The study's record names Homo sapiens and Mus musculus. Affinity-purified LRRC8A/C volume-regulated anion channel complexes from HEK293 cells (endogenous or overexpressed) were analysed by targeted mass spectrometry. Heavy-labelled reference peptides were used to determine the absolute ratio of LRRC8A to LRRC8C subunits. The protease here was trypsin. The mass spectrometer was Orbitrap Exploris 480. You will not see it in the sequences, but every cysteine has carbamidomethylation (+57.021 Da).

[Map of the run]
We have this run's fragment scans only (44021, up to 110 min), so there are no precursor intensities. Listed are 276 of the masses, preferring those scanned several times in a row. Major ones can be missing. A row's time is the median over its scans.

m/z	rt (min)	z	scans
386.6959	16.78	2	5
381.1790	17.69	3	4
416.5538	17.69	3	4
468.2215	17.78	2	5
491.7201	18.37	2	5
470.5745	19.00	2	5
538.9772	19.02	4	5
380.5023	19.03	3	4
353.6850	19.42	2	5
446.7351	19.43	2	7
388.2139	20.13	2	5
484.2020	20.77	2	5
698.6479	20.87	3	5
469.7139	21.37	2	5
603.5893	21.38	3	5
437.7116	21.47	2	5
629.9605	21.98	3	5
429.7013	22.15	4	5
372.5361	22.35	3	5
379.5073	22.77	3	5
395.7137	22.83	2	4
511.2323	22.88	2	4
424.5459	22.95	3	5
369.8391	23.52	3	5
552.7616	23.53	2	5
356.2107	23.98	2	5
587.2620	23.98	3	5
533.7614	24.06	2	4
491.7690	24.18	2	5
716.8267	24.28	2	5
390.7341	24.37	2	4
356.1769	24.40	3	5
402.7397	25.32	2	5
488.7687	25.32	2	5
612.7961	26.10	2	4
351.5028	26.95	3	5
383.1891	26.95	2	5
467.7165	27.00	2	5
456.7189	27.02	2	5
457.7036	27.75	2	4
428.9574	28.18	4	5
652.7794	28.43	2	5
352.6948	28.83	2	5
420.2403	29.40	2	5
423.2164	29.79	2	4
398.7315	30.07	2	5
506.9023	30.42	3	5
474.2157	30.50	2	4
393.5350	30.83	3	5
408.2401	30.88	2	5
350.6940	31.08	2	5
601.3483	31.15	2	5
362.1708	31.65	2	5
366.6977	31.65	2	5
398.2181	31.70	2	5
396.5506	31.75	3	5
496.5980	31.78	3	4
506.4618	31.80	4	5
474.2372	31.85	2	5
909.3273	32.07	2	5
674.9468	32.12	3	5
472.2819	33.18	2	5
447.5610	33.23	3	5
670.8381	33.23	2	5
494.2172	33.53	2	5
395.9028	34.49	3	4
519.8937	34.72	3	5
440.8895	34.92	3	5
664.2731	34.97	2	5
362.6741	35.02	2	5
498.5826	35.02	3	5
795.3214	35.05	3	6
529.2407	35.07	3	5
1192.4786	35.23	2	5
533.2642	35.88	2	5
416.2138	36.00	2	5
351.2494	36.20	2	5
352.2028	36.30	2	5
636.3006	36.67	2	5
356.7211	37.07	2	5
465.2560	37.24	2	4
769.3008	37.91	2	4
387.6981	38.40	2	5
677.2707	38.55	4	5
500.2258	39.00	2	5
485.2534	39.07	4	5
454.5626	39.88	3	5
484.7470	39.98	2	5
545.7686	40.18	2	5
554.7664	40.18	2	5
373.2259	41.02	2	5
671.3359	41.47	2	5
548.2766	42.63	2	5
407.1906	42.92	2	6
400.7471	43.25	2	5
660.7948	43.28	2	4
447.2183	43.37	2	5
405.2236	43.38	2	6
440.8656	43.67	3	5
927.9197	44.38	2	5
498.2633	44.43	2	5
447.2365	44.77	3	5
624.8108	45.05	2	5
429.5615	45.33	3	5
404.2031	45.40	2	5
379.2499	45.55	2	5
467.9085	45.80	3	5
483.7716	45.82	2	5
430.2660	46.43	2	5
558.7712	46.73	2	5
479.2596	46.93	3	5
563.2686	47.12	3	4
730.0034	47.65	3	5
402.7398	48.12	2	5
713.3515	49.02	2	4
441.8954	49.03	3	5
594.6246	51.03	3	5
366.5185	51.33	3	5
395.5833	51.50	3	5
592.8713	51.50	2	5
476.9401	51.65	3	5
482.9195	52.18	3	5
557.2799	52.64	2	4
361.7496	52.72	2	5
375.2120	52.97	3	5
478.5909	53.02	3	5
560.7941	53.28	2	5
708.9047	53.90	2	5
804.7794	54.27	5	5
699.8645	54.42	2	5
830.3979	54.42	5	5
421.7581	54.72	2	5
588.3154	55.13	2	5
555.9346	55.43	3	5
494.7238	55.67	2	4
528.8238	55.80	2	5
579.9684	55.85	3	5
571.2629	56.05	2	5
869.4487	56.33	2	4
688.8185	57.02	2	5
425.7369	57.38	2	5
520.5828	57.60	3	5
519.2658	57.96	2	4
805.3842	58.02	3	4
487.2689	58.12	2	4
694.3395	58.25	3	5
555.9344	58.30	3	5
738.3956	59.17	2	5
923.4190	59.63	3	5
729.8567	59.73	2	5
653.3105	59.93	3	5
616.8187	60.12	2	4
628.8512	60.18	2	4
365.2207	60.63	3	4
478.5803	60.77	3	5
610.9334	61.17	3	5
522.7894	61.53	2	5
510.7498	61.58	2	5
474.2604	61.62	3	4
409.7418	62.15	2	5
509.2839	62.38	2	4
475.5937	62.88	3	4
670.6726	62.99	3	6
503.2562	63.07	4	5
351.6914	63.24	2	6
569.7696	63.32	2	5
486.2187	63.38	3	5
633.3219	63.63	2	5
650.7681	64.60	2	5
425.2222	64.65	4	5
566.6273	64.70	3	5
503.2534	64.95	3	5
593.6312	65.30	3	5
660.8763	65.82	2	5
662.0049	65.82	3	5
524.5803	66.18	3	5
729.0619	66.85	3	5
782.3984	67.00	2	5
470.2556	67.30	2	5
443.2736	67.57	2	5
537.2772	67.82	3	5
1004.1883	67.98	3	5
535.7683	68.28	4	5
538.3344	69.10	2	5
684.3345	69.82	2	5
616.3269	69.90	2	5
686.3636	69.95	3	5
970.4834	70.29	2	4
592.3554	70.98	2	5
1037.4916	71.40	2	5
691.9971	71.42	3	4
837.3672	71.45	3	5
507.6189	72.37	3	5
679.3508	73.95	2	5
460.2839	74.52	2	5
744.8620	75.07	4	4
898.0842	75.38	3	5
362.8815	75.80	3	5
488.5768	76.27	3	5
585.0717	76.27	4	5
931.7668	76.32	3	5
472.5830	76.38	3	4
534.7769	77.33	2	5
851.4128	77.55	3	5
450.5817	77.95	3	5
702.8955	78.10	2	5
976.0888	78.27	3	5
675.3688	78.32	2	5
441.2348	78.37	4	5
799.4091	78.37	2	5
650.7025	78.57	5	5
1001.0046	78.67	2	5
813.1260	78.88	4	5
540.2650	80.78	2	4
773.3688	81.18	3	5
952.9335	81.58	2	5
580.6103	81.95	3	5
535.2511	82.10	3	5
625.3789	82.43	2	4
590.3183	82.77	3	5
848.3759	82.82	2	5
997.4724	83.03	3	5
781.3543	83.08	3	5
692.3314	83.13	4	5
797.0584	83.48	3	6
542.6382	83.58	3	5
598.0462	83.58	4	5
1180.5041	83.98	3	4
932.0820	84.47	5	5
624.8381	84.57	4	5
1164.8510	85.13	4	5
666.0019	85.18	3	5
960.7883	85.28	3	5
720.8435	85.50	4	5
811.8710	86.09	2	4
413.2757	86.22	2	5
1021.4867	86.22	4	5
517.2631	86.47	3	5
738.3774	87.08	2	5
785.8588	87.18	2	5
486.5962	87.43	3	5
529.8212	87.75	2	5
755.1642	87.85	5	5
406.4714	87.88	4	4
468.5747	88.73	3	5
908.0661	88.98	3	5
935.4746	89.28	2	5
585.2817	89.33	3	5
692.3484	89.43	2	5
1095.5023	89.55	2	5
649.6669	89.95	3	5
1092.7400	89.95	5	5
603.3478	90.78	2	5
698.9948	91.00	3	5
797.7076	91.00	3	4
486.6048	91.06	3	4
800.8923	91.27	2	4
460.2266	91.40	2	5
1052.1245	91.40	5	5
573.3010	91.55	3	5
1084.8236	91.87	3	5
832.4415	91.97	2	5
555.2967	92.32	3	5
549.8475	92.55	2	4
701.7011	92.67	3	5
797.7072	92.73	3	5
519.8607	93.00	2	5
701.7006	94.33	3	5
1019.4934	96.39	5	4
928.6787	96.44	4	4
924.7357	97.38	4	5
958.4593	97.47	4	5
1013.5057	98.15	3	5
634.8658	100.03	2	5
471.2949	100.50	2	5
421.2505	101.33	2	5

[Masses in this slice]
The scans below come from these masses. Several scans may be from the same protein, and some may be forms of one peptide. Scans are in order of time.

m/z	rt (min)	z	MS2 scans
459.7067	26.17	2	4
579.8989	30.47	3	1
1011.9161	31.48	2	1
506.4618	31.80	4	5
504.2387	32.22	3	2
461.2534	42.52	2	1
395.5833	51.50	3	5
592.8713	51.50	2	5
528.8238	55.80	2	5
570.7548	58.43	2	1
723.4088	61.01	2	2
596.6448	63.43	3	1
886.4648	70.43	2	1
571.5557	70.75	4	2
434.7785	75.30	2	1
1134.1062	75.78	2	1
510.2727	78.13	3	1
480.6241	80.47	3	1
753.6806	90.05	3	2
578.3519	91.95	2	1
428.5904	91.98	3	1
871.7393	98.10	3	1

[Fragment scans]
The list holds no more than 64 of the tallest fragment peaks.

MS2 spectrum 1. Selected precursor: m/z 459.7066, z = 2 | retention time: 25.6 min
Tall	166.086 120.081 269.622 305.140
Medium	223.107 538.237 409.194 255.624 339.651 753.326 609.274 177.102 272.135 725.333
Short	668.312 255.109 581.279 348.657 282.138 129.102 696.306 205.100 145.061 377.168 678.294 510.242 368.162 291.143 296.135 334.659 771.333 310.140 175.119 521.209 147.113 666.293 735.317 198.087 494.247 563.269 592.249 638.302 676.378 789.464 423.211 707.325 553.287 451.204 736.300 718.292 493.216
Interpreted peaks: 120.081 = immonium F, 145.061 = internal SG, 166.086 = y1, 223.107 = y2, 255.109 = b2-NH3, 269.622 = b4^2+, 272.135 = b2, 296.135 = b5-H2O^2+, 305.140 = b5^2+, 310.140 = y3, 339.651 = b6-H2O^2+, 348.657 = b6^2+, 368.162 = b7-H2O^2+, 377.168 = b7^2+, 409.194 = b3, 423.211 = internal RHE, 494.247 = internal RHEA, 510.242 = a4, 521.209 = b4-NH3, 538.237 = b4, 581.279 = a5, 592.249 = b5-NH3, 609.274 = b5, 668.312 = a6, 678.294 = b6-H2O, 696.306 = b6, 725.333 = a7, 735.317 = b7-H2O, 736.300 = b7-NH3, 753.326 = b7
Rank 1: DRHEASGF
Est. probability: 99%

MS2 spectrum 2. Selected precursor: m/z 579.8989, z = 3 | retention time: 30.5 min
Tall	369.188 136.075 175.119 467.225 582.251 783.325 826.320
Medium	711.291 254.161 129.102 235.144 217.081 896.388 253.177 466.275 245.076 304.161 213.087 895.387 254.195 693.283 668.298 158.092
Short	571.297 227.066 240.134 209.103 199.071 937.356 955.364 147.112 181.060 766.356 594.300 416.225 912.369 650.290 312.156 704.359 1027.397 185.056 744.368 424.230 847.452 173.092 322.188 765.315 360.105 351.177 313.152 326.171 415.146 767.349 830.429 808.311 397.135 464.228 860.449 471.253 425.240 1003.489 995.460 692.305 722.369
Interpreted peaks: 136.075 = immonium Y, 158.092 = y1-NH3, 175.119 = y1, 213.087 = internal PD, 217.081 = internal DE-CO, 227.066 = internal DE-H2O, 245.076 = internal DE, 254.161 = b2, 304.161 = y2, 351.177 = b3-H2O, 360.105 = internal DED, 369.188 = b3, 415.146 = internal DPDS, 467.225 = y3, 582.251 = y4, 650.290 = b6-H2O, 668.298 = b6, 693.283 = y5-H2O, 711.291 = y5, 765.315 = b7-H2O, 783.325 = b7, 808.311 = y6-H2O, 826.320 = y6, 912.369 = b8, 937.356 = y7-H2O, 955.364 = y7, 1027.397 = b9
Rank 1: RPDPDSDEDEDYER
Est. probability: 99%

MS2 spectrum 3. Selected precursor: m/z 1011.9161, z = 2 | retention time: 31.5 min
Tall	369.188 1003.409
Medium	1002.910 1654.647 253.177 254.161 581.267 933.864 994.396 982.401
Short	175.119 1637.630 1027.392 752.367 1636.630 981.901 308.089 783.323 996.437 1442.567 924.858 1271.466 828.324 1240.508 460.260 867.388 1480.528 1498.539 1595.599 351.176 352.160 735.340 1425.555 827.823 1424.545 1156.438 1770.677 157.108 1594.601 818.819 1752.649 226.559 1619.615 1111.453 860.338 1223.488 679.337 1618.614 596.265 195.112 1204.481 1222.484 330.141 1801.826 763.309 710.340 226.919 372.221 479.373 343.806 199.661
Compared with scan 2, the neutral mass is about 285.14 Da heavier. Shared peaks include scan 2's b2, b3, b7, b9 and y1. Moved by the same mass: scan 2's y3 to 752.367 (y5 here), y4 to 867.388 (y6 here), y5 to 996.437 (y7 here), y6 to 1111.453 (y8 here), y7 to 1240.508 (y9 here).
Interpreted peaks: 157.108 = y1-H2O, 175.119 = y1, 254.161 = b2, 351.176 = b3-H2O, 352.160 = b3-NH3, 369.188 = b3, 460.260 = y3, 581.267 = b5, 735.340 = y5-NH3, 752.367 = y5, 783.323 = b7, 818.819 = y13-H2O^2+, 827.823 = y13^2+, 828.324 = y13^2+ iso1, 860.338 = b14^2+, 867.388 = y6, 924.858 = b15^2+, 933.864 = y15^2+, 996.437 = y7, 1002.910 = parent-H2O^2+, 1003.409 = parent-NH3^2+, 1027.392 = b9, 1111.453 = y8, 1156.438 = b10, 1222.484 = y9-H2O, 1223.488 = y9-NH3, 1240.508 = y9, 1271.466 = b11, 1424.545 = y11-H2O, 1425.555 = y11-H2O iso1, 1442.567 = y11, 1636.630 = y13-H2O, 1637.630 = y13-NH3, 1654.647 = y13, 1752.649 = y14-NH3
Rank 1: RPDPDSDEDEDYERER
Est. probability: 99%

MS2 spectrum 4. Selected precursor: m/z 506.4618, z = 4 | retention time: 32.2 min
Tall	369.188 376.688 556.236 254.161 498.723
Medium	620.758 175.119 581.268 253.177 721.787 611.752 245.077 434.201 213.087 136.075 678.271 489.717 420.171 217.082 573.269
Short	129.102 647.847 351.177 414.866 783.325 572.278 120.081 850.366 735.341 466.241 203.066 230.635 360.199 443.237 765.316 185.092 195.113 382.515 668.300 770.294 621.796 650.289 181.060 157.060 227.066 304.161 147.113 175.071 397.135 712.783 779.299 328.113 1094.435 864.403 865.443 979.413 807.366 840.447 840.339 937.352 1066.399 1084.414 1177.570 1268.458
The same neutral mass as scan 3, at another charge. The peaks in common include that scan's b2, b3, b5, b7 and y1.
Interpreted peaks: 136.075 = immonium Y, 175.071 = internal DS-CO, 175.119 = y1, 185.092 = internal PD-CO, 203.066 = internal DS, 213.087 = internal PD, 217.082 = internal DE-CO, 227.066 = internal DE-H2O, 230.635 = y3^2+, 245.077 = internal DE, 254.161 = b2, 304.161 = y2, 328.113 = internal DPD, 351.177 = b3-H2O, 369.188 = b3, 376.688 = y5^2+, 434.201 = y6^2+, 443.237 = y3-NH3, 466.241 = b4, 489.717 = y7-H2O^2+, 498.723 = y7^2+, 556.236 = y8^2+, 572.278 = y4-NH3, 581.268 = b5, 611.752 = y9-H2O^2+, 620.758 = y9^2+, 650.289 = b6-H2O, 668.300 = b6, 678.271 = y10^2+, 712.783 = y11-H2O^2+, 721.787 = y11^2+, 735.341 = y5-NH3, 765.316 = b7-H2O, 770.294 = y12-H2O^2+, 779.299 = y12^2+, 783.325 = b7, 850.366 = y6-NH3, 979.413 = y7-NH3, 1094.435 = y8-NH3
Rank 1: RPDPDSDEDEDYERER
Est. probability: 99%

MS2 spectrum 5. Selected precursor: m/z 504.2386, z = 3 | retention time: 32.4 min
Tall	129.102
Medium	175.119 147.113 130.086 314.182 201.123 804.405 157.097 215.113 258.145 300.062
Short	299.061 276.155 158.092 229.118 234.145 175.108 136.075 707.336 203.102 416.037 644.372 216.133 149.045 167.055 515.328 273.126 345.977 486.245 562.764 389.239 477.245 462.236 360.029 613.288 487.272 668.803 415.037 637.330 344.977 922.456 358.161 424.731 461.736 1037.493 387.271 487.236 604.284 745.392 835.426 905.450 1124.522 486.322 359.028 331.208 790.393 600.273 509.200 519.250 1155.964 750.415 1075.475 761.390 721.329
Interpreted peaks: 129.102 = a2, 130.086 = y1-NH3, 147.113 = y1, 157.097 = b2, 201.123 = internal VE-CO, 216.133 = y2-H2O, 229.118 = internal VE, 234.145 = y2, 258.145 = a3, 461.736 = y8^2+, 477.245 = y4, 519.250 = y9^2+, 562.764 = y10^2+, 604.284 = y11-H2O^2+, 613.288 = y11^2+, 668.803 = y12-H2O^2+, 707.336 = y6, 835.426 = y7, 922.456 = y8, 1037.493 = y9, 1124.522 = y10
Rank 1: GVETSDSKTEGWSK
Est. probability: 99%

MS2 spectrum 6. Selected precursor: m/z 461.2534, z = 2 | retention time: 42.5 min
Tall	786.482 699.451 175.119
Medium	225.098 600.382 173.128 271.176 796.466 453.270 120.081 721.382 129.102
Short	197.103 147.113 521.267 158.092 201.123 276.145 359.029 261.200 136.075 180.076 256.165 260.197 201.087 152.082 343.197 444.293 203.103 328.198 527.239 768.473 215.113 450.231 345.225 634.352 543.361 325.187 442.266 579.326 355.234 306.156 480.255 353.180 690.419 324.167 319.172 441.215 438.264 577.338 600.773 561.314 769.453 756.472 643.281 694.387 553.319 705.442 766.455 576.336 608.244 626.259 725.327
Interpreted peaks: 158.092 = y1-NH3, 173.128 = a2, 175.119 = y1, 201.123 = b2, 450.231 = y4, 521.267 = y5, 634.352 = y6, 721.382 = y7
Rank 1: SLSLASTSR
Est. probability: 98%

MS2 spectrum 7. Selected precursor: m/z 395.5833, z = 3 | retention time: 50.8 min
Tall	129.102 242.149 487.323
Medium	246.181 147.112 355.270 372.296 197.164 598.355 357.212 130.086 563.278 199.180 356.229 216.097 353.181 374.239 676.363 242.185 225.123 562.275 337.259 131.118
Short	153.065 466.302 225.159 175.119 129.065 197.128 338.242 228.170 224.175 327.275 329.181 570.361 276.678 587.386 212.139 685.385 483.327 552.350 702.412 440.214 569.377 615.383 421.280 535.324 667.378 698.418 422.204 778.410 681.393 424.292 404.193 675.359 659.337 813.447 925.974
Interpreted peaks: 129.102 = y1-H2O, 130.086 = y1-NH3, 147.112 = y1, 216.097 = internal QS, 224.175 = b2-H2O, 225.159 = b2-NH3, 228.170 = y2-H2O, 242.149 = internal LQ, 242.185 = b2, 246.181 = y2, 276.678 = b5-H2O^2+, 327.275 = a3, 329.181 = internal LQS, 337.259 = b3-H2O, 338.242 = b3-NH3, 355.270 = b3, 356.229 = y3-H2O, 357.212 = y3-NH3, 374.239 = y3, 466.302 = b4-NH3, 483.327 = b4, 487.323 = y4, 552.350 = b5-H2O, 570.361 = b5, 598.355 = y5-NH3, 615.383 = y5, 681.393 = b6-NH3, 685.385 = y6-NH3, 698.418 = b6, 702.412 = y6, 813.447 = y7-NH3
Rank 1: KLLQSQLQVK
Est. probability: 99%

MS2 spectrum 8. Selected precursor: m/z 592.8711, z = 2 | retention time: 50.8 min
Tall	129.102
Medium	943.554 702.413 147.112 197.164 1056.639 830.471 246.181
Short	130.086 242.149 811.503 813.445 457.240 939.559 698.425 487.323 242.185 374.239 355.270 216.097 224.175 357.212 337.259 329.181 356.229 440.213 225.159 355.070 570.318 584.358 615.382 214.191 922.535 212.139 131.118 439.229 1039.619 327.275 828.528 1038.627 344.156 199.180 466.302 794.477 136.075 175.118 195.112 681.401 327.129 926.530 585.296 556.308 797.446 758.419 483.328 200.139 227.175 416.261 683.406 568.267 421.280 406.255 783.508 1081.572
The same neutral mass as scan 7, in a different charge state and at about the same time. Recurring here: scan 7's b4, b6, y1, y2, y3, y4, y5 and y6.
Interpreted peaks: 129.102 = y1-H2O, 130.086 = y1-NH3, 147.112 = y1, 199.180 = internal LL-CO, 214.191 = a2, 216.097 = internal QS, 224.175 = b2-H2O, 225.159 = b2-NH3, 227.175 = internal LL, 242.149 = internal LQ, 242.185 = b2, 246.181 = y2, 327.275 = a3, 329.181 = internal LQS, 337.259 = b3-H2O, 344.156 = internal QSQ, 355.270 = b3, 356.229 = y3-H2O, 357.212 = y3-NH3, 374.239 = y3, 406.255 = b7^2+, 457.240 = internal LQSQ, 466.302 = b4-NH3, 483.328 = b4, 487.323 = y4, 584.358 = parent-NH3^2+, 615.382 = y5, 698.425 = b6, 702.413 = y6, 783.508 = a7, 794.477 = b7-NH3, 811.503 = b7, 813.445 = y7-NH3, 830.471 = y7, 922.535 = b8-NH3, 926.530 = y8-NH3, 939.559 = b8, 943.554 = y8, 1038.627 = b9, 1039.619 = y9-NH3, 1056.639 = y9
Rank 1: KLLQSQLQVK
Est. probability: 99%

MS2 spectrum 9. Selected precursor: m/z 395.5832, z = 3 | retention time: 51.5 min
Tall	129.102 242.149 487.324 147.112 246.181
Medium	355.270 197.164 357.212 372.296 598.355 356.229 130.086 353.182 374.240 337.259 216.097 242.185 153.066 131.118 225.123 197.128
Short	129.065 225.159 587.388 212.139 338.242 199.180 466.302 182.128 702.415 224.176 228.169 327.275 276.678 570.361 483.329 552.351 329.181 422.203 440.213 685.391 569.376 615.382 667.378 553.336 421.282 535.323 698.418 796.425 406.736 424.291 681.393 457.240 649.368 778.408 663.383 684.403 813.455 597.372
Same neutral mass as scan 8, at another charge. Shared peaks include that scan's b4, b6, y1, y2, y3, y4, y5 and y6.
Interpreted peaks: 129.102 = y1-H2O, 130.086 = y1-NH3, 147.112 = y1, 216.097 = internal QS, 224.176 = b2-H2O, 225.159 = b2-NH3, 228.169 = y2-H2O, 242.149 = internal LQ, 242.185 = b2, 246.181 = y2, 276.678 = b5-H2O^2+, 327.275 = a3, 329.181 = internal LQS, 337.259 = b3-H2O, 338.242 = b3-NH3, 355.270 = b3, 356.229 = y3-H2O, 357.212 = y3-NH3, 374.240 = y3, 406.736 = y7-H2O^2+, 457.240 = internal LQSQ, 466.302 = b4-NH3, 483.329 = b4, 487.324 = y4, 552.351 = b5-H2O, 553.336 = b5-NH3, 570.361 = b5, 598.355 = y5-NH3, 615.382 = y5, 681.393 = b6-NH3, 684.403 = y6-H2O, 685.391 = y6-NH3, 698.418 = b6, 702.415 = y6
Rank 1: KLLQSQLQVK
Est. probability: 99%

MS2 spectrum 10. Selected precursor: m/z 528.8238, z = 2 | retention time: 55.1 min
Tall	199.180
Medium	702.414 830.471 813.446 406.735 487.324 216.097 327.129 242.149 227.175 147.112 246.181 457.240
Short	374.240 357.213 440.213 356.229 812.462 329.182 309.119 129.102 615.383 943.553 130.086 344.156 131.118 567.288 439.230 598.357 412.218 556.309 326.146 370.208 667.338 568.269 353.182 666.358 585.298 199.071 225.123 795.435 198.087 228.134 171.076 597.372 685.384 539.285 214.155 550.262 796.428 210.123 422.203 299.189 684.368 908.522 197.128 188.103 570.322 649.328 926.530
Relative to scan 8, this peptide measures about 128.09 Da lighter. The peaks in common include that scan's y1, y2, y3, y4, y5, y6, y7 and y8. Moved by the same mass: that scan's b3 to 227.175 (b2 here), b6 to 570.322 (b5 here).
Interpreted peaks: 129.102 = y1-H2O, 130.086 = y1-NH3, 147.112 = y1, 188.103 = internal QS-CO, 198.087 = internal QS-H2O, 199.180 = a2, 214.155 = internal LQ-CO, 216.097 = internal QS, 227.175 = b2, 228.134 = internal QV, 242.149 = internal LQ, 246.181 = y2, 326.146 = internal QSQ-H2O, 329.182 = internal LQS, 344.156 = internal QSQ, 356.229 = y3-H2O, 357.213 = y3-NH3, 370.208 = internal QLQ, 374.240 = y3, 406.735 = y7-H2O^2+, 457.240 = internal LQSQ, 487.324 = y4, 570.322 = b5, 598.357 = y5-NH3, 615.383 = y5, 685.384 = y6-NH3, 702.414 = y6, 812.462 = y7-H2O, 813.446 = y7-NH3, 830.471 = y7, 926.530 = y8-NH3, 943.553 = y8
Rank 1: LLQSQLQVK
Est. probability: 99%

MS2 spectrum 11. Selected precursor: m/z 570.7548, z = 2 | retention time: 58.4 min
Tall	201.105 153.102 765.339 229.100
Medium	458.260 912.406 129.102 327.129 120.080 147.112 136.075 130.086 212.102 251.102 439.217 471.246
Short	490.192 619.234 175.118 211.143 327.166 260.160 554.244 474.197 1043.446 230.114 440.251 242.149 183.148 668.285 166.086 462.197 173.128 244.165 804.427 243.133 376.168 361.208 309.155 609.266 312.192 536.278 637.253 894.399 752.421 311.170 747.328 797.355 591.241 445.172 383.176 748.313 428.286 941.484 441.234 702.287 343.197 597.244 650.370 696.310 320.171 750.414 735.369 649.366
Interpreted peaks: 120.080 = immonium F, 129.102 = y1-H2O, 130.086 = y1-NH3, 136.075 = immonium Y, 147.112 = y1, 201.105 = a2, 212.102 = internal PN, 229.100 = b2, 327.129 = internal PND, 376.168 = b3, 383.176 = y6^2+, 439.217 = y3, 474.197 = internal FPND, 490.192 = internal PNDY, 554.244 = y4, 619.234 = internal PNDYE, 668.285 = y5, 702.287 = b6, 747.328 = y6-H2O, 748.313 = y6-NH3, 765.339 = y6, 894.399 = y7-H2O, 912.406 = y7, 1043.446 = y8
Rank 1: PMFPNDYEK
Est. probability: 99%

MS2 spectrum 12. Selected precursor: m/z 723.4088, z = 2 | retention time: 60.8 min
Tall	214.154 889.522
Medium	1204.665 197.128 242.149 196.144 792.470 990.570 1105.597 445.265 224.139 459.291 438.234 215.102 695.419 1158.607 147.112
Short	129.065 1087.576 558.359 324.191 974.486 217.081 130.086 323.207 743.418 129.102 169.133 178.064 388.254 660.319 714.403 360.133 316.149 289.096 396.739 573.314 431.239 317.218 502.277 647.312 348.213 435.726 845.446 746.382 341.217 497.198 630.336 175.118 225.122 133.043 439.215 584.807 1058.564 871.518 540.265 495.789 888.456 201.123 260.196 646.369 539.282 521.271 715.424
Interpreted peaks: 129.065 = internal AG, 129.102 = y1-H2O, 130.086 = y1-NH3, 147.112 = y1, 214.154 = a2, 215.102 = internal VD, 217.081 = internal DT, 224.139 = b2-H2O, 225.122 = b2-NH3, 242.149 = b2, 260.196 = y2, 316.149 = internal VDT, 317.218 = y3, 323.207 = b3-H2O, 324.191 = b3-NH3, 341.217 = b3, 348.213 = y7^2+, 388.254 = y4, 396.739 = y8^2+, 431.239 = internal PPHV, 435.726 = b8-H2O^2+, 438.234 = b4-H2O, 439.215 = b4-NH3, 445.265 = y9^2+, 459.291 = y5, 495.789 = y10^2+, 502.277 = internal PPHVA, 521.271 = b10-NH3^2+, 539.282 = b5-H2O, 540.265 = b5-NH3, 558.359 = y6, 573.314 = internal PPHVAA, 584.807 = b12-H2O^2+, 695.419 = y7, 714.403 = parent-H2O^2+, 792.470 = y8, 888.456 = b8, 889.522 = y9, 990.570 = y10, 1058.564 = b10, 1087.576 = y11-H2O, 1105.597 = y11, 1204.665 = y12
Rank 1: QIVDTPPHVAAGLK
Est. probability: 99%

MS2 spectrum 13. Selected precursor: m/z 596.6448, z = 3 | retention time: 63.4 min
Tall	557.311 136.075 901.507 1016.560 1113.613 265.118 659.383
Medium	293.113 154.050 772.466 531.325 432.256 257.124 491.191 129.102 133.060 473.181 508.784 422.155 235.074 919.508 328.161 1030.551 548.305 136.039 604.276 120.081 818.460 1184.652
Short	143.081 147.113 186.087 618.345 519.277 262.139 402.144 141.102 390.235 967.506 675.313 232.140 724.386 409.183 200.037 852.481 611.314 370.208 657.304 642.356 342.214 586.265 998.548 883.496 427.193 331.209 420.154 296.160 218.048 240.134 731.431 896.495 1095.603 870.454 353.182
Interpreted peaks: 129.102 = y1-H2O, 143.081 = internal AA, 147.113 = y1, 186.087 = internal GGA, 235.074 = b2, 257.124 = internal GGAA, 262.139 = y2, 296.160 = internal PPT, 390.235 = y3, 402.144 = b5-H2O, 420.154 = b5, 427.193 = b6-CH4SO, 473.181 = b6-H2O, 491.191 = b6, 508.784 = y9^2+, 519.277 = y4, 548.305 = y10-H2O^2+, 557.311 = y10^2+, 586.265 = b7-H2O, 604.276 = b7, 611.314 = b8-CH4SO, 618.345 = y5, 657.304 = b8-H2O, 675.313 = b8, 731.431 = y6, 818.460 = y7, 919.508 = y8, 998.548 = y9-H2O, 1016.560 = y9, 1095.603 = y10-H2O, 1113.613 = y10, 1184.652 = y11
Rank 1: SM[Oxidation]GGAAIAPPTSLVEKDK
Est. probability: 99%
Probably co-isolated: YEELQVTVGR/2 at m/z 597.31, with 232.140 = y2, 293.113 = b2, 331.209 = y3, 422.155 = b3, 432.256 = y4, 531.325 = y5, 659.383 = y6, 772.466 = y7, 901.507 = y8, 1030.551 = y9

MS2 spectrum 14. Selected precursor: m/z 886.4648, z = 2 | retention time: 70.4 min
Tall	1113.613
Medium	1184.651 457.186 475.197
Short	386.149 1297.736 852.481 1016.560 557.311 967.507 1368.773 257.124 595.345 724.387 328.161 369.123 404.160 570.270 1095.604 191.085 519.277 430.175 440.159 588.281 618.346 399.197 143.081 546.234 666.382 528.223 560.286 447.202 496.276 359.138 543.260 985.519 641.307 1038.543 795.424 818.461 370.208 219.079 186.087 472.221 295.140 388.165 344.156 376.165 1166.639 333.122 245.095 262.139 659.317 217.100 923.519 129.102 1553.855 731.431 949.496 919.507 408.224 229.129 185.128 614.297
Relative to scan 13, the neutral mass is about 16.00 Da lighter. Shared peaks include that scan's y5, y6, y7, y8, y9, y10, y10^2+ and y11. Moved by the same mass: that scan's b2 to 219.079, b5 to 404.160, b6 to 475.197, b7 to 588.281, b8 to 659.317.
Interpreted peaks: 129.102 = y1-H2O, 143.081 = internal AA, 185.128 = internal AI, 186.087 = internal GGA, 191.085 = a2, 219.079 = b2, 257.124 = internal GGAA, 262.139 = y2, 333.122 = b4, 376.165 = a5, 386.149 = b5-H2O, 404.160 = b5, 447.202 = a6, 457.186 = b6-H2O, 475.197 = b6, 496.276 = internal PPTSL, 519.277 = y4, 557.311 = y10^2+, 560.286 = a7, 570.270 = b7-H2O, 588.281 = b7, 595.345 = internal PPTSLV, 618.346 = y5, 641.307 = b8-H2O, 659.317 = b8, 731.431 = y6, 818.461 = y7, 919.507 = y8, 1016.560 = y9, 1095.604 = y10-H2O, 1113.613 = y10, 1166.639 = y11-H2O, 1184.651 = y11, 1297.736 = y12, 1368.773 = y13, 1553.855 = y16
Rank 1: SMGGAAIAPPTSLVEKDK
Est. probability: 99%

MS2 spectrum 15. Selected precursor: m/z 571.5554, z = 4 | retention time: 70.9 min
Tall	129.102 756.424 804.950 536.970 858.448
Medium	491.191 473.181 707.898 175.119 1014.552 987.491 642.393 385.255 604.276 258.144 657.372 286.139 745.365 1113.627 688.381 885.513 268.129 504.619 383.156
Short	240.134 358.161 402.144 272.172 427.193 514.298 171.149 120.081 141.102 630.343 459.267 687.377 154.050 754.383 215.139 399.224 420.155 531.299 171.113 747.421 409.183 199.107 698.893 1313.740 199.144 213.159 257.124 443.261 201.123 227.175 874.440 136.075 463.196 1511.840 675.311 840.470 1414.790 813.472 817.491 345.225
Against scan 13, this peptide measures about 495.28 Da heavier. The peaks in common include that scan's b5, b6, b7 and b8. Moved by the same mass: that scan's y1 to 642.393 (y5 here), y3 to 885.513 (y7 here), y4 to 1014.552 (y8 here), y5 to 1113.627 (y9 here), y7 to 1313.740 (y11 here).
Interpreted peaks: 171.113 = internal PT-CO, 175.119 = y1, 199.107 = internal PT, 201.123 = internal SL, 213.159 = internal LV, 240.134 = internal EK-H2O, 257.124 = internal GGAA, 258.144 = internal EK, 268.129 = internal PTS-H2O, 272.172 = y2, 286.139 = internal PTS, 385.255 = y3, 399.224 = internal PTSL, 402.144 = b5-H2O, 420.155 = b5, 427.193 = b6-CH4SO, 443.261 = y7^2+, 463.196 = a6, 473.181 = b6-H2O, 491.191 = b6, 504.619 = y13^3+, 514.298 = y4, 536.970 = y14^3+, 604.276 = b7, 642.393 = y5, 657.372 = y11^2+, 675.311 = b8, 698.893 = y12-H2O^2+, 707.898 = y12^2+, 747.421 = y13-H2O^2+, 756.424 = y13^2+, 804.950 = y14^2+, 840.470 = y15^2+, 885.513 = y7, 1014.552 = y8, 1113.627 = y9, 1313.740 = y11, 1414.790 = y12, 1511.840 = y13
Rank 1: SM[Oxidation]GGAAIAPPTSLVEKDKELPR
Est. probability: 99%

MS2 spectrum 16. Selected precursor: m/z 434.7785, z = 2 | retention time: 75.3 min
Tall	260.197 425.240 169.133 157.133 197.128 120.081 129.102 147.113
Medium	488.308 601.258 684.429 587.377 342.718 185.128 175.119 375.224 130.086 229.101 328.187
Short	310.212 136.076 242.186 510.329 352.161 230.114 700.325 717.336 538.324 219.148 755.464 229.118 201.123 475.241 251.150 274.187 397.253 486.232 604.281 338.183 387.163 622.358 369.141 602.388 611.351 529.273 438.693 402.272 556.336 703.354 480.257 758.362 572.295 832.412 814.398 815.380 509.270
Interpreted peaks: 129.102 = y1-H2O, 130.086 = y1-NH3, 147.113 = y1, 157.133 = a2, 169.133 = internal PV-CO, 185.128 = b2, 197.128 = internal PV, 201.123 = internal ID-CO, 229.118 = internal ID, 242.186 = y2-H2O, 260.197 = y2, 310.212 = internal PVI, 328.187 = internal VID, 342.718 = y6^2+, 375.224 = y3, 425.240 = internal PVID, 488.308 = y4, 538.324 = internal PVIDL, 587.377 = y5, 684.429 = y6, 755.464 = y7
Rank 1: LAPVIDLK
Est. probability: 99%

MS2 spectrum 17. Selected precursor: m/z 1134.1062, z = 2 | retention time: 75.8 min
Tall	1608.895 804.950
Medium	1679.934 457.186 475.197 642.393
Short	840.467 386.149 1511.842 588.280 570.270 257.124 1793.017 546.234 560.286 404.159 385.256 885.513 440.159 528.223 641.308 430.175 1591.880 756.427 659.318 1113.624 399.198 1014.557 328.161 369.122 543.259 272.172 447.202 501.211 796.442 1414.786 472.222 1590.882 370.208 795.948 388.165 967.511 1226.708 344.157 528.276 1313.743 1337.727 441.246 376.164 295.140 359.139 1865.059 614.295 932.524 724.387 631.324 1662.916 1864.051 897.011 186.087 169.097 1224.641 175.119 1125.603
Against scan 15, this peptide measures about 15.99 Da lighter. The peaks in common include scan 15's y8, y9, y11, y12, y13, y13^2+, y14^2+ and y15^2+. Moved by the same mass: scan 15's b5 to 404.159, b6 to 475.197, b7 to 588.280, b8 to 659.318.
Interpreted peaks: 169.097 = internal AP, 175.119 = y1, 186.087 = internal GGA, 257.124 = internal GGAA, 272.172 = y2, 376.164 = a5, 385.256 = y3, 386.149 = b5-H2O, 404.159 = b5, 447.202 = a6, 457.186 = b6-H2O, 475.197 = b6, 560.286 = a7, 570.270 = b7-H2O, 588.280 = b7, 631.324 = a8, 641.308 = b8-H2O, 642.393 = y5, 659.318 = b8, 756.427 = y13^2+, 795.948 = y14-H2O^2+, 796.442 = y14-NH3^2+, 804.950 = y14^2+, 840.467 = y15^2+, 885.513 = y7, 897.011 = y16^2+, 932.524 = y17^2+, 1014.557 = y8, 1113.624 = y9, 1226.708 = y10, 1313.743 = y11, 1414.786 = y12, 1511.842 = y13, 1590.882 = y14-H2O, 1591.880 = y14-NH3, 1608.895 = y14, 1662.916 = y15-NH3, 1679.934 = y15, 1793.017 = y16, 1864.051 = y17, 1865.059 = y17 iso1
Rank 1: SMGGAAIAPPTSLVEKDKELPR
Est. probability: 99%

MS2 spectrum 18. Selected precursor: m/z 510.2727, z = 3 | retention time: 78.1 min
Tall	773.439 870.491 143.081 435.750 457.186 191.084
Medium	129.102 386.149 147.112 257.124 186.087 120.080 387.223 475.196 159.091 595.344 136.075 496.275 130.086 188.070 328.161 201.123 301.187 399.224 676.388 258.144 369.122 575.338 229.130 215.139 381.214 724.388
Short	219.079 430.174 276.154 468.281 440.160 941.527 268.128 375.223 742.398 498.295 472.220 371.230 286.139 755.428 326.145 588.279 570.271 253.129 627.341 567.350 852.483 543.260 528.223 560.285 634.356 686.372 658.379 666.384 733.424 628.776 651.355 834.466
Compared with scan 14, the neutral mass is about 243.12 Da lighter. Recurring here: that scan's b2, b6 and b7. Moved by the same mass: scan 14's y4 to 276.154 (y2 here), y5 to 375.223 (y3 here), y7 to 575.338 (y5 here), y8 to 676.388 (y6 here), y9 to 773.439 (y7 here).
Interpreted peaks: 129.102 = y1-H2O, 130.086 = y1-NH3, 143.081 = internal AA, 147.112 = y1, 186.087 = internal GGA, 191.084 = a2, 201.123 = internal SL, 219.079 = b2, 257.124 = internal GGAA, 258.144 = y2-H2O, 268.128 = internal PTS-H2O, 276.154 = y2, 286.139 = internal PTS, 375.223 = y3, 386.149 = b5-H2O, 387.223 = y7^2+, 399.224 = internal PTSL, 435.750 = y8^2+, 457.186 = b6-H2O, 475.196 = b6, 496.275 = internal PPTSL, 498.295 = internal PTSLV, 560.285 = a7, 570.271 = b7-H2O, 575.338 = y5, 588.279 = b7, 595.344 = internal PPTSLV, 658.379 = y6-H2O, 676.388 = y6, 755.428 = y7-H2O, 773.439 = y7, 852.483 = y8-H2O, 870.491 = y8, 941.527 = y9
Rank 1: SMGGAAIAPPTSLVEK
Est. probability: 99%

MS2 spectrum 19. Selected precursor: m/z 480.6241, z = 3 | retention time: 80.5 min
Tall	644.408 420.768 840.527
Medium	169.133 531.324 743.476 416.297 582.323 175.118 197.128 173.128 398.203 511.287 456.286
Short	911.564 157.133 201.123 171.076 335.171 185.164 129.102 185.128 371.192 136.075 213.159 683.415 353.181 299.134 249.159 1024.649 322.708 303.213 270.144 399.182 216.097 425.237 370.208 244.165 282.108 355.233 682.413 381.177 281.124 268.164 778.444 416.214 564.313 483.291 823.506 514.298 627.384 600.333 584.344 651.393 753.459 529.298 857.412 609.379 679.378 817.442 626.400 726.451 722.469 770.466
Interpreted peaks: 157.133 = internal LA-CO, 169.133 = internal PV-CO, 173.128 = internal TV-CO, 175.118 = y1, 185.128 = internal LA, 185.164 = internal VL-CO, 197.128 = internal PV, 201.123 = internal TV, 213.159 = internal VL, 216.097 = b2, 268.164 = internal APV, 299.134 = b3-H2O, 303.213 = y2, 322.708 = y5^2+, 398.203 = b4-H2O, 416.214 = b4, 416.297 = y3, 420.768 = y7^2+, 425.237 = internal PVID, 456.286 = y8^2+, 511.287 = b5-H2O, 514.298 = y4-NH3, 529.298 = b5, 531.324 = y4, 582.323 = b6-H2O, 600.333 = b6, 626.400 = y5-H2O, 627.384 = y5-NH3, 644.408 = y5, 679.378 = b7-H2O, 726.451 = y6-NH3, 743.476 = y6, 778.444 = b8-H2O, 823.506 = y7-NH3, 840.527 = y7, 911.564 = y8, 1024.649 = y9
Rank 1: QSTVLAPVIDLKR
Est. probability: 99%

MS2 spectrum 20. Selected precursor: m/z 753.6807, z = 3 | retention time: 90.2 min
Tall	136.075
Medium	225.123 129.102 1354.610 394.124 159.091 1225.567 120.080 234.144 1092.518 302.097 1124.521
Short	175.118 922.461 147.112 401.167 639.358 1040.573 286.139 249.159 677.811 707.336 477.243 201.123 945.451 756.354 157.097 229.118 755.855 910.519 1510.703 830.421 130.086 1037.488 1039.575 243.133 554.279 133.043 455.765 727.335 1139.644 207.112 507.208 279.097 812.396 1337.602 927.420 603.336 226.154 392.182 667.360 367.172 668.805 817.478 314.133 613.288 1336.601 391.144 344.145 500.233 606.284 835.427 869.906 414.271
Against scan 5, this peptide measures about 748.33 Da heavier. Shared peaks include scan 5's y2, y4, y6, y7, y8, y9, y10 and y11^2+.
Interpreted peaks: 129.102 = y1-H2O, 130.086 = y1-NH3, 136.075 = immonium Y, 147.112 = y1, 157.097 = internal GV, 159.091 = immonium W, 201.123 = internal DL-CO, 225.123 = b2-H2O, 229.118 = internal DL, 234.144 = y2, 243.133 = b2, 279.097 = internal YD, 286.139 = internal DLG, 344.145 = internal DDL, 391.144 = internal TSDS, 392.182 = internal LYD, 394.124 = internal YDD, 401.167 = internal DDLG, 477.243 = y4, 507.208 = internal LYDD, 606.284 = y5, 613.288 = y11^2+, 668.805 = y12-H2O^2+, 677.811 = y12^2+, 707.336 = y6, 727.335 = y13^2+, 755.855 = y14^2+, 756.354 = y14^2+ iso1, 812.396 = y15^2+, 835.427 = y7, 869.906 = y16^2+, 922.461 = y8, 927.420 = y17^2+, 1037.488 = y9, 1124.521 = y10, 1225.567 = y11, 1336.601 = y12-H2O, 1337.602 = y12-H2O iso1, 1354.610 = y12, 1510.703 = y14
Rank 1: [Acetyl]-SLYDDLGVETSDSKTEGWSK
Est. probability: 99%

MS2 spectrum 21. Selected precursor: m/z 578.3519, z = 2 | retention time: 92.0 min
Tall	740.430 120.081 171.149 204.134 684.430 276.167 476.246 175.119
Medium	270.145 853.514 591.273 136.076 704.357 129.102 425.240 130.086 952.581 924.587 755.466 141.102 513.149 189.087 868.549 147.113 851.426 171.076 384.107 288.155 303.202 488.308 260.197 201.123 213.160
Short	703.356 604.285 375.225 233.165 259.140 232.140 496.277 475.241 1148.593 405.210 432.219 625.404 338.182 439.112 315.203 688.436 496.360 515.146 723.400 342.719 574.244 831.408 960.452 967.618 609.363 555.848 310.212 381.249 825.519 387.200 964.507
Compared with scan 16, the neutral mass is about 287.15 Da heavier. Shared peaks include that scan's y1, y2, y3, y4, y6, y6^2+ and y7.
Interpreted peaks: 129.102 = y1-H2O, 130.086 = y1-NH3, 147.113 = y1, 171.076 = b2-H2O, 189.087 = b2, 260.197 = y2, 270.145 = b3-H2O, 288.155 = b3, 310.212 = internal PVI, 342.719 = y6^2+, 375.225 = y3, 381.249 = internal VLAP, 425.240 = internal PVID, 488.308 = y4, 684.430 = y6, 755.466 = y7, 868.549 = y8, 967.618 = y9
Rank 1: STVLAPVIDLK
Est. probability: 99%

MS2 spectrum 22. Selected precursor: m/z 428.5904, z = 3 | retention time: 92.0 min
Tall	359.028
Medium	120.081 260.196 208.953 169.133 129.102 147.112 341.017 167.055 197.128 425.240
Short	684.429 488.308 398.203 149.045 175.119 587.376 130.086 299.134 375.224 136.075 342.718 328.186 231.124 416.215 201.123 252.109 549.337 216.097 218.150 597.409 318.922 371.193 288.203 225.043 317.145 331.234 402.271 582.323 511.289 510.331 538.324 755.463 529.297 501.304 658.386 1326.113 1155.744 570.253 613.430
Against scan 21, this peptide measures about 128.06 Da heavier. Recurring here: that scan's y1, y2, y3, y4, y6, y6^2+ and y7. Moved by the same mass: scan 21's b2 to 317.145 (b3 here), b3 to 416.215 (b4 here).
Interpreted peaks: 129.102 = y1-H2O, 130.086 = y1-NH3, 147.112 = y1, 216.097 = b2, 260.196 = y2, 299.134 = b3-H2O, 317.145 = b3, 328.186 = internal VID, 342.718 = y6^2+, 375.224 = y3, 398.203 = b4-H2O, 416.215 = b4, 425.240 = internal PVID, 488.308 = y4, 501.304 = a5, 511.289 = b5-H2O, 529.297 = b5, 538.324 = internal PVIDL, 582.323 = b6-H2O, 587.376 = y5, 684.429 = y6, 755.463 = y7
Rank 1: QSTVLAPVIDLK
Est. probability: 99%

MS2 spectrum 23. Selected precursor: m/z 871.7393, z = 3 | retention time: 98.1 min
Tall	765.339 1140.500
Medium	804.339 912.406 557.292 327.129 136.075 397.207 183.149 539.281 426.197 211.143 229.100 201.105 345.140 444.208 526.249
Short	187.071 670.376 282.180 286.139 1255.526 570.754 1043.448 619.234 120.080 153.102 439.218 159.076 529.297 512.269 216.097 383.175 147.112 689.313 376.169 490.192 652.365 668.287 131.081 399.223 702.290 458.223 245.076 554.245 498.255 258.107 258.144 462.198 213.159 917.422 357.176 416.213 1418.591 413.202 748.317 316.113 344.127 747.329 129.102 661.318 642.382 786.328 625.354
Relative to scan 11, this peptide measures about 1472.70 Da heavier. Shared peaks include scan 11's y1, y3, y4, y5, y6, y6^2+, y7 and y8.
Interpreted peaks: 120.080 = immonium F, 129.102 = y1-H2O, 131.081 = a2, 136.075 = immonium Y, 147.112 = y1, 159.076 = b2, 183.149 = internal IP-CO, 187.071 = internal GE, 201.105 = internal PM-CO, 211.143 = internal IP, 213.159 = internal VL, 216.097 = b3, 229.100 = internal PM, 245.076 = internal DE, 258.107 = internal AGE, 258.144 = y2-H2O, 282.180 = internal PLA, 286.139 = internal GEV, 316.113 = internal ADE, 327.129 = b4-H2O, 344.127 = internal DPM, 345.140 = b4, 357.176 = internal AGEV, 376.169 = internal PMF, 383.175 = y6^2+, 397.207 = internal PLAD, 399.223 = internal GEVL, 416.213 = a5, 426.197 = b5-H2O, 439.218 = y3, 444.208 = b5, 490.192 = internal PNDY, 526.249 = internal PLADE, 529.297 = a6, 539.281 = b6-H2O, 554.245 = y4, 557.292 = b6, 570.754 = y9^2+, 619.234 = internal PNDYE, 642.382 = a7, 652.365 = b7-H2O, 668.287 = y5, 670.376 = b7, 689.313 = internal PLADEY, 702.290 = internal PMFPND, 747.329 = y6-H2O, 748.317 = y6-NH3, 765.339 = y6, 912.406 = y7, 1043.448 = y8, 1140.500 = y9, 1255.526 = y10, 1418.591 = y11
Rank 1: SAGEVLIPLADEYDPMFPNDYEK
Est. probability: 99%

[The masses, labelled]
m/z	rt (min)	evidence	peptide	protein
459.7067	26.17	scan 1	DRHEASGF	RBM17
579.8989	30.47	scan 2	RPDPDSDEDEDYER	RBM17
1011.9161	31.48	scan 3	RPDPDSDEDEDYERER	RBM17
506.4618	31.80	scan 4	RPDPDSDEDEDYERER	RBM17
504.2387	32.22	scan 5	GVETSDSKTEGWSK	RBM17
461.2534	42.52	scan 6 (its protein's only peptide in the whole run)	SLSLASTSR	VPS13D (rests on one peptide)
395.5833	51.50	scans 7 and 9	KLLQSQLQVK	RBM17
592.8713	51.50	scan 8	KLLQSQLQVK	RBM17
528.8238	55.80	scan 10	LLQSQLQVK	RBM17
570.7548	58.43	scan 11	PMFPNDYEK	RBM17
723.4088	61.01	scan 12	QIVDTPPHVAAGLK	RBM17
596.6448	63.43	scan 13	SM[Oxidation]GGAAIAPPTSLVEKDK	RBM17
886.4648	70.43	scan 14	SMGGAAIAPPTSLVEKDK	RBM17
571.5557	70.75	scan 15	SM[Oxidation]GGAAIAPPTSLVEKDKELPR	RBM17
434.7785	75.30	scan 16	LAPVIDLK	RBM17 (or a close relative)
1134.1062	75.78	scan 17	SMGGAAIAPPTSLVEKDKELPR	RBM17
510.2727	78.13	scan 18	SMGGAAIAPPTSLVEK	RBM17
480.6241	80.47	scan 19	QSTVLAPVIDLKR	RBM17
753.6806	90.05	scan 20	[Acetyl]-SLYDDLGVETSDSKTEGWSK	RBM17
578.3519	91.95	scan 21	STVLAPVIDLK	RBM17
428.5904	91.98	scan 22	QSTVLAPVIDLK	RBM17
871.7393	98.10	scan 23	SAGEVLIPLADEYDPMFPNDYEK	RBM17

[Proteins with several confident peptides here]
- Scans 1, 2, 3, 4, 5, 7, 8, 9, 10, 11, 12, 13, 14, 15, 16, 17, 18, 19, 20, 21, 22 and 23: 17 peptides of Splicing factor 45 (RBM17, Q96I25). These scans cover residues 2-21, 24-33, 47-59, 67-80, 88-110, 140-147, 150-165 and 169-190 of its 401 residues. 1 of the peptides could also come from a close relative.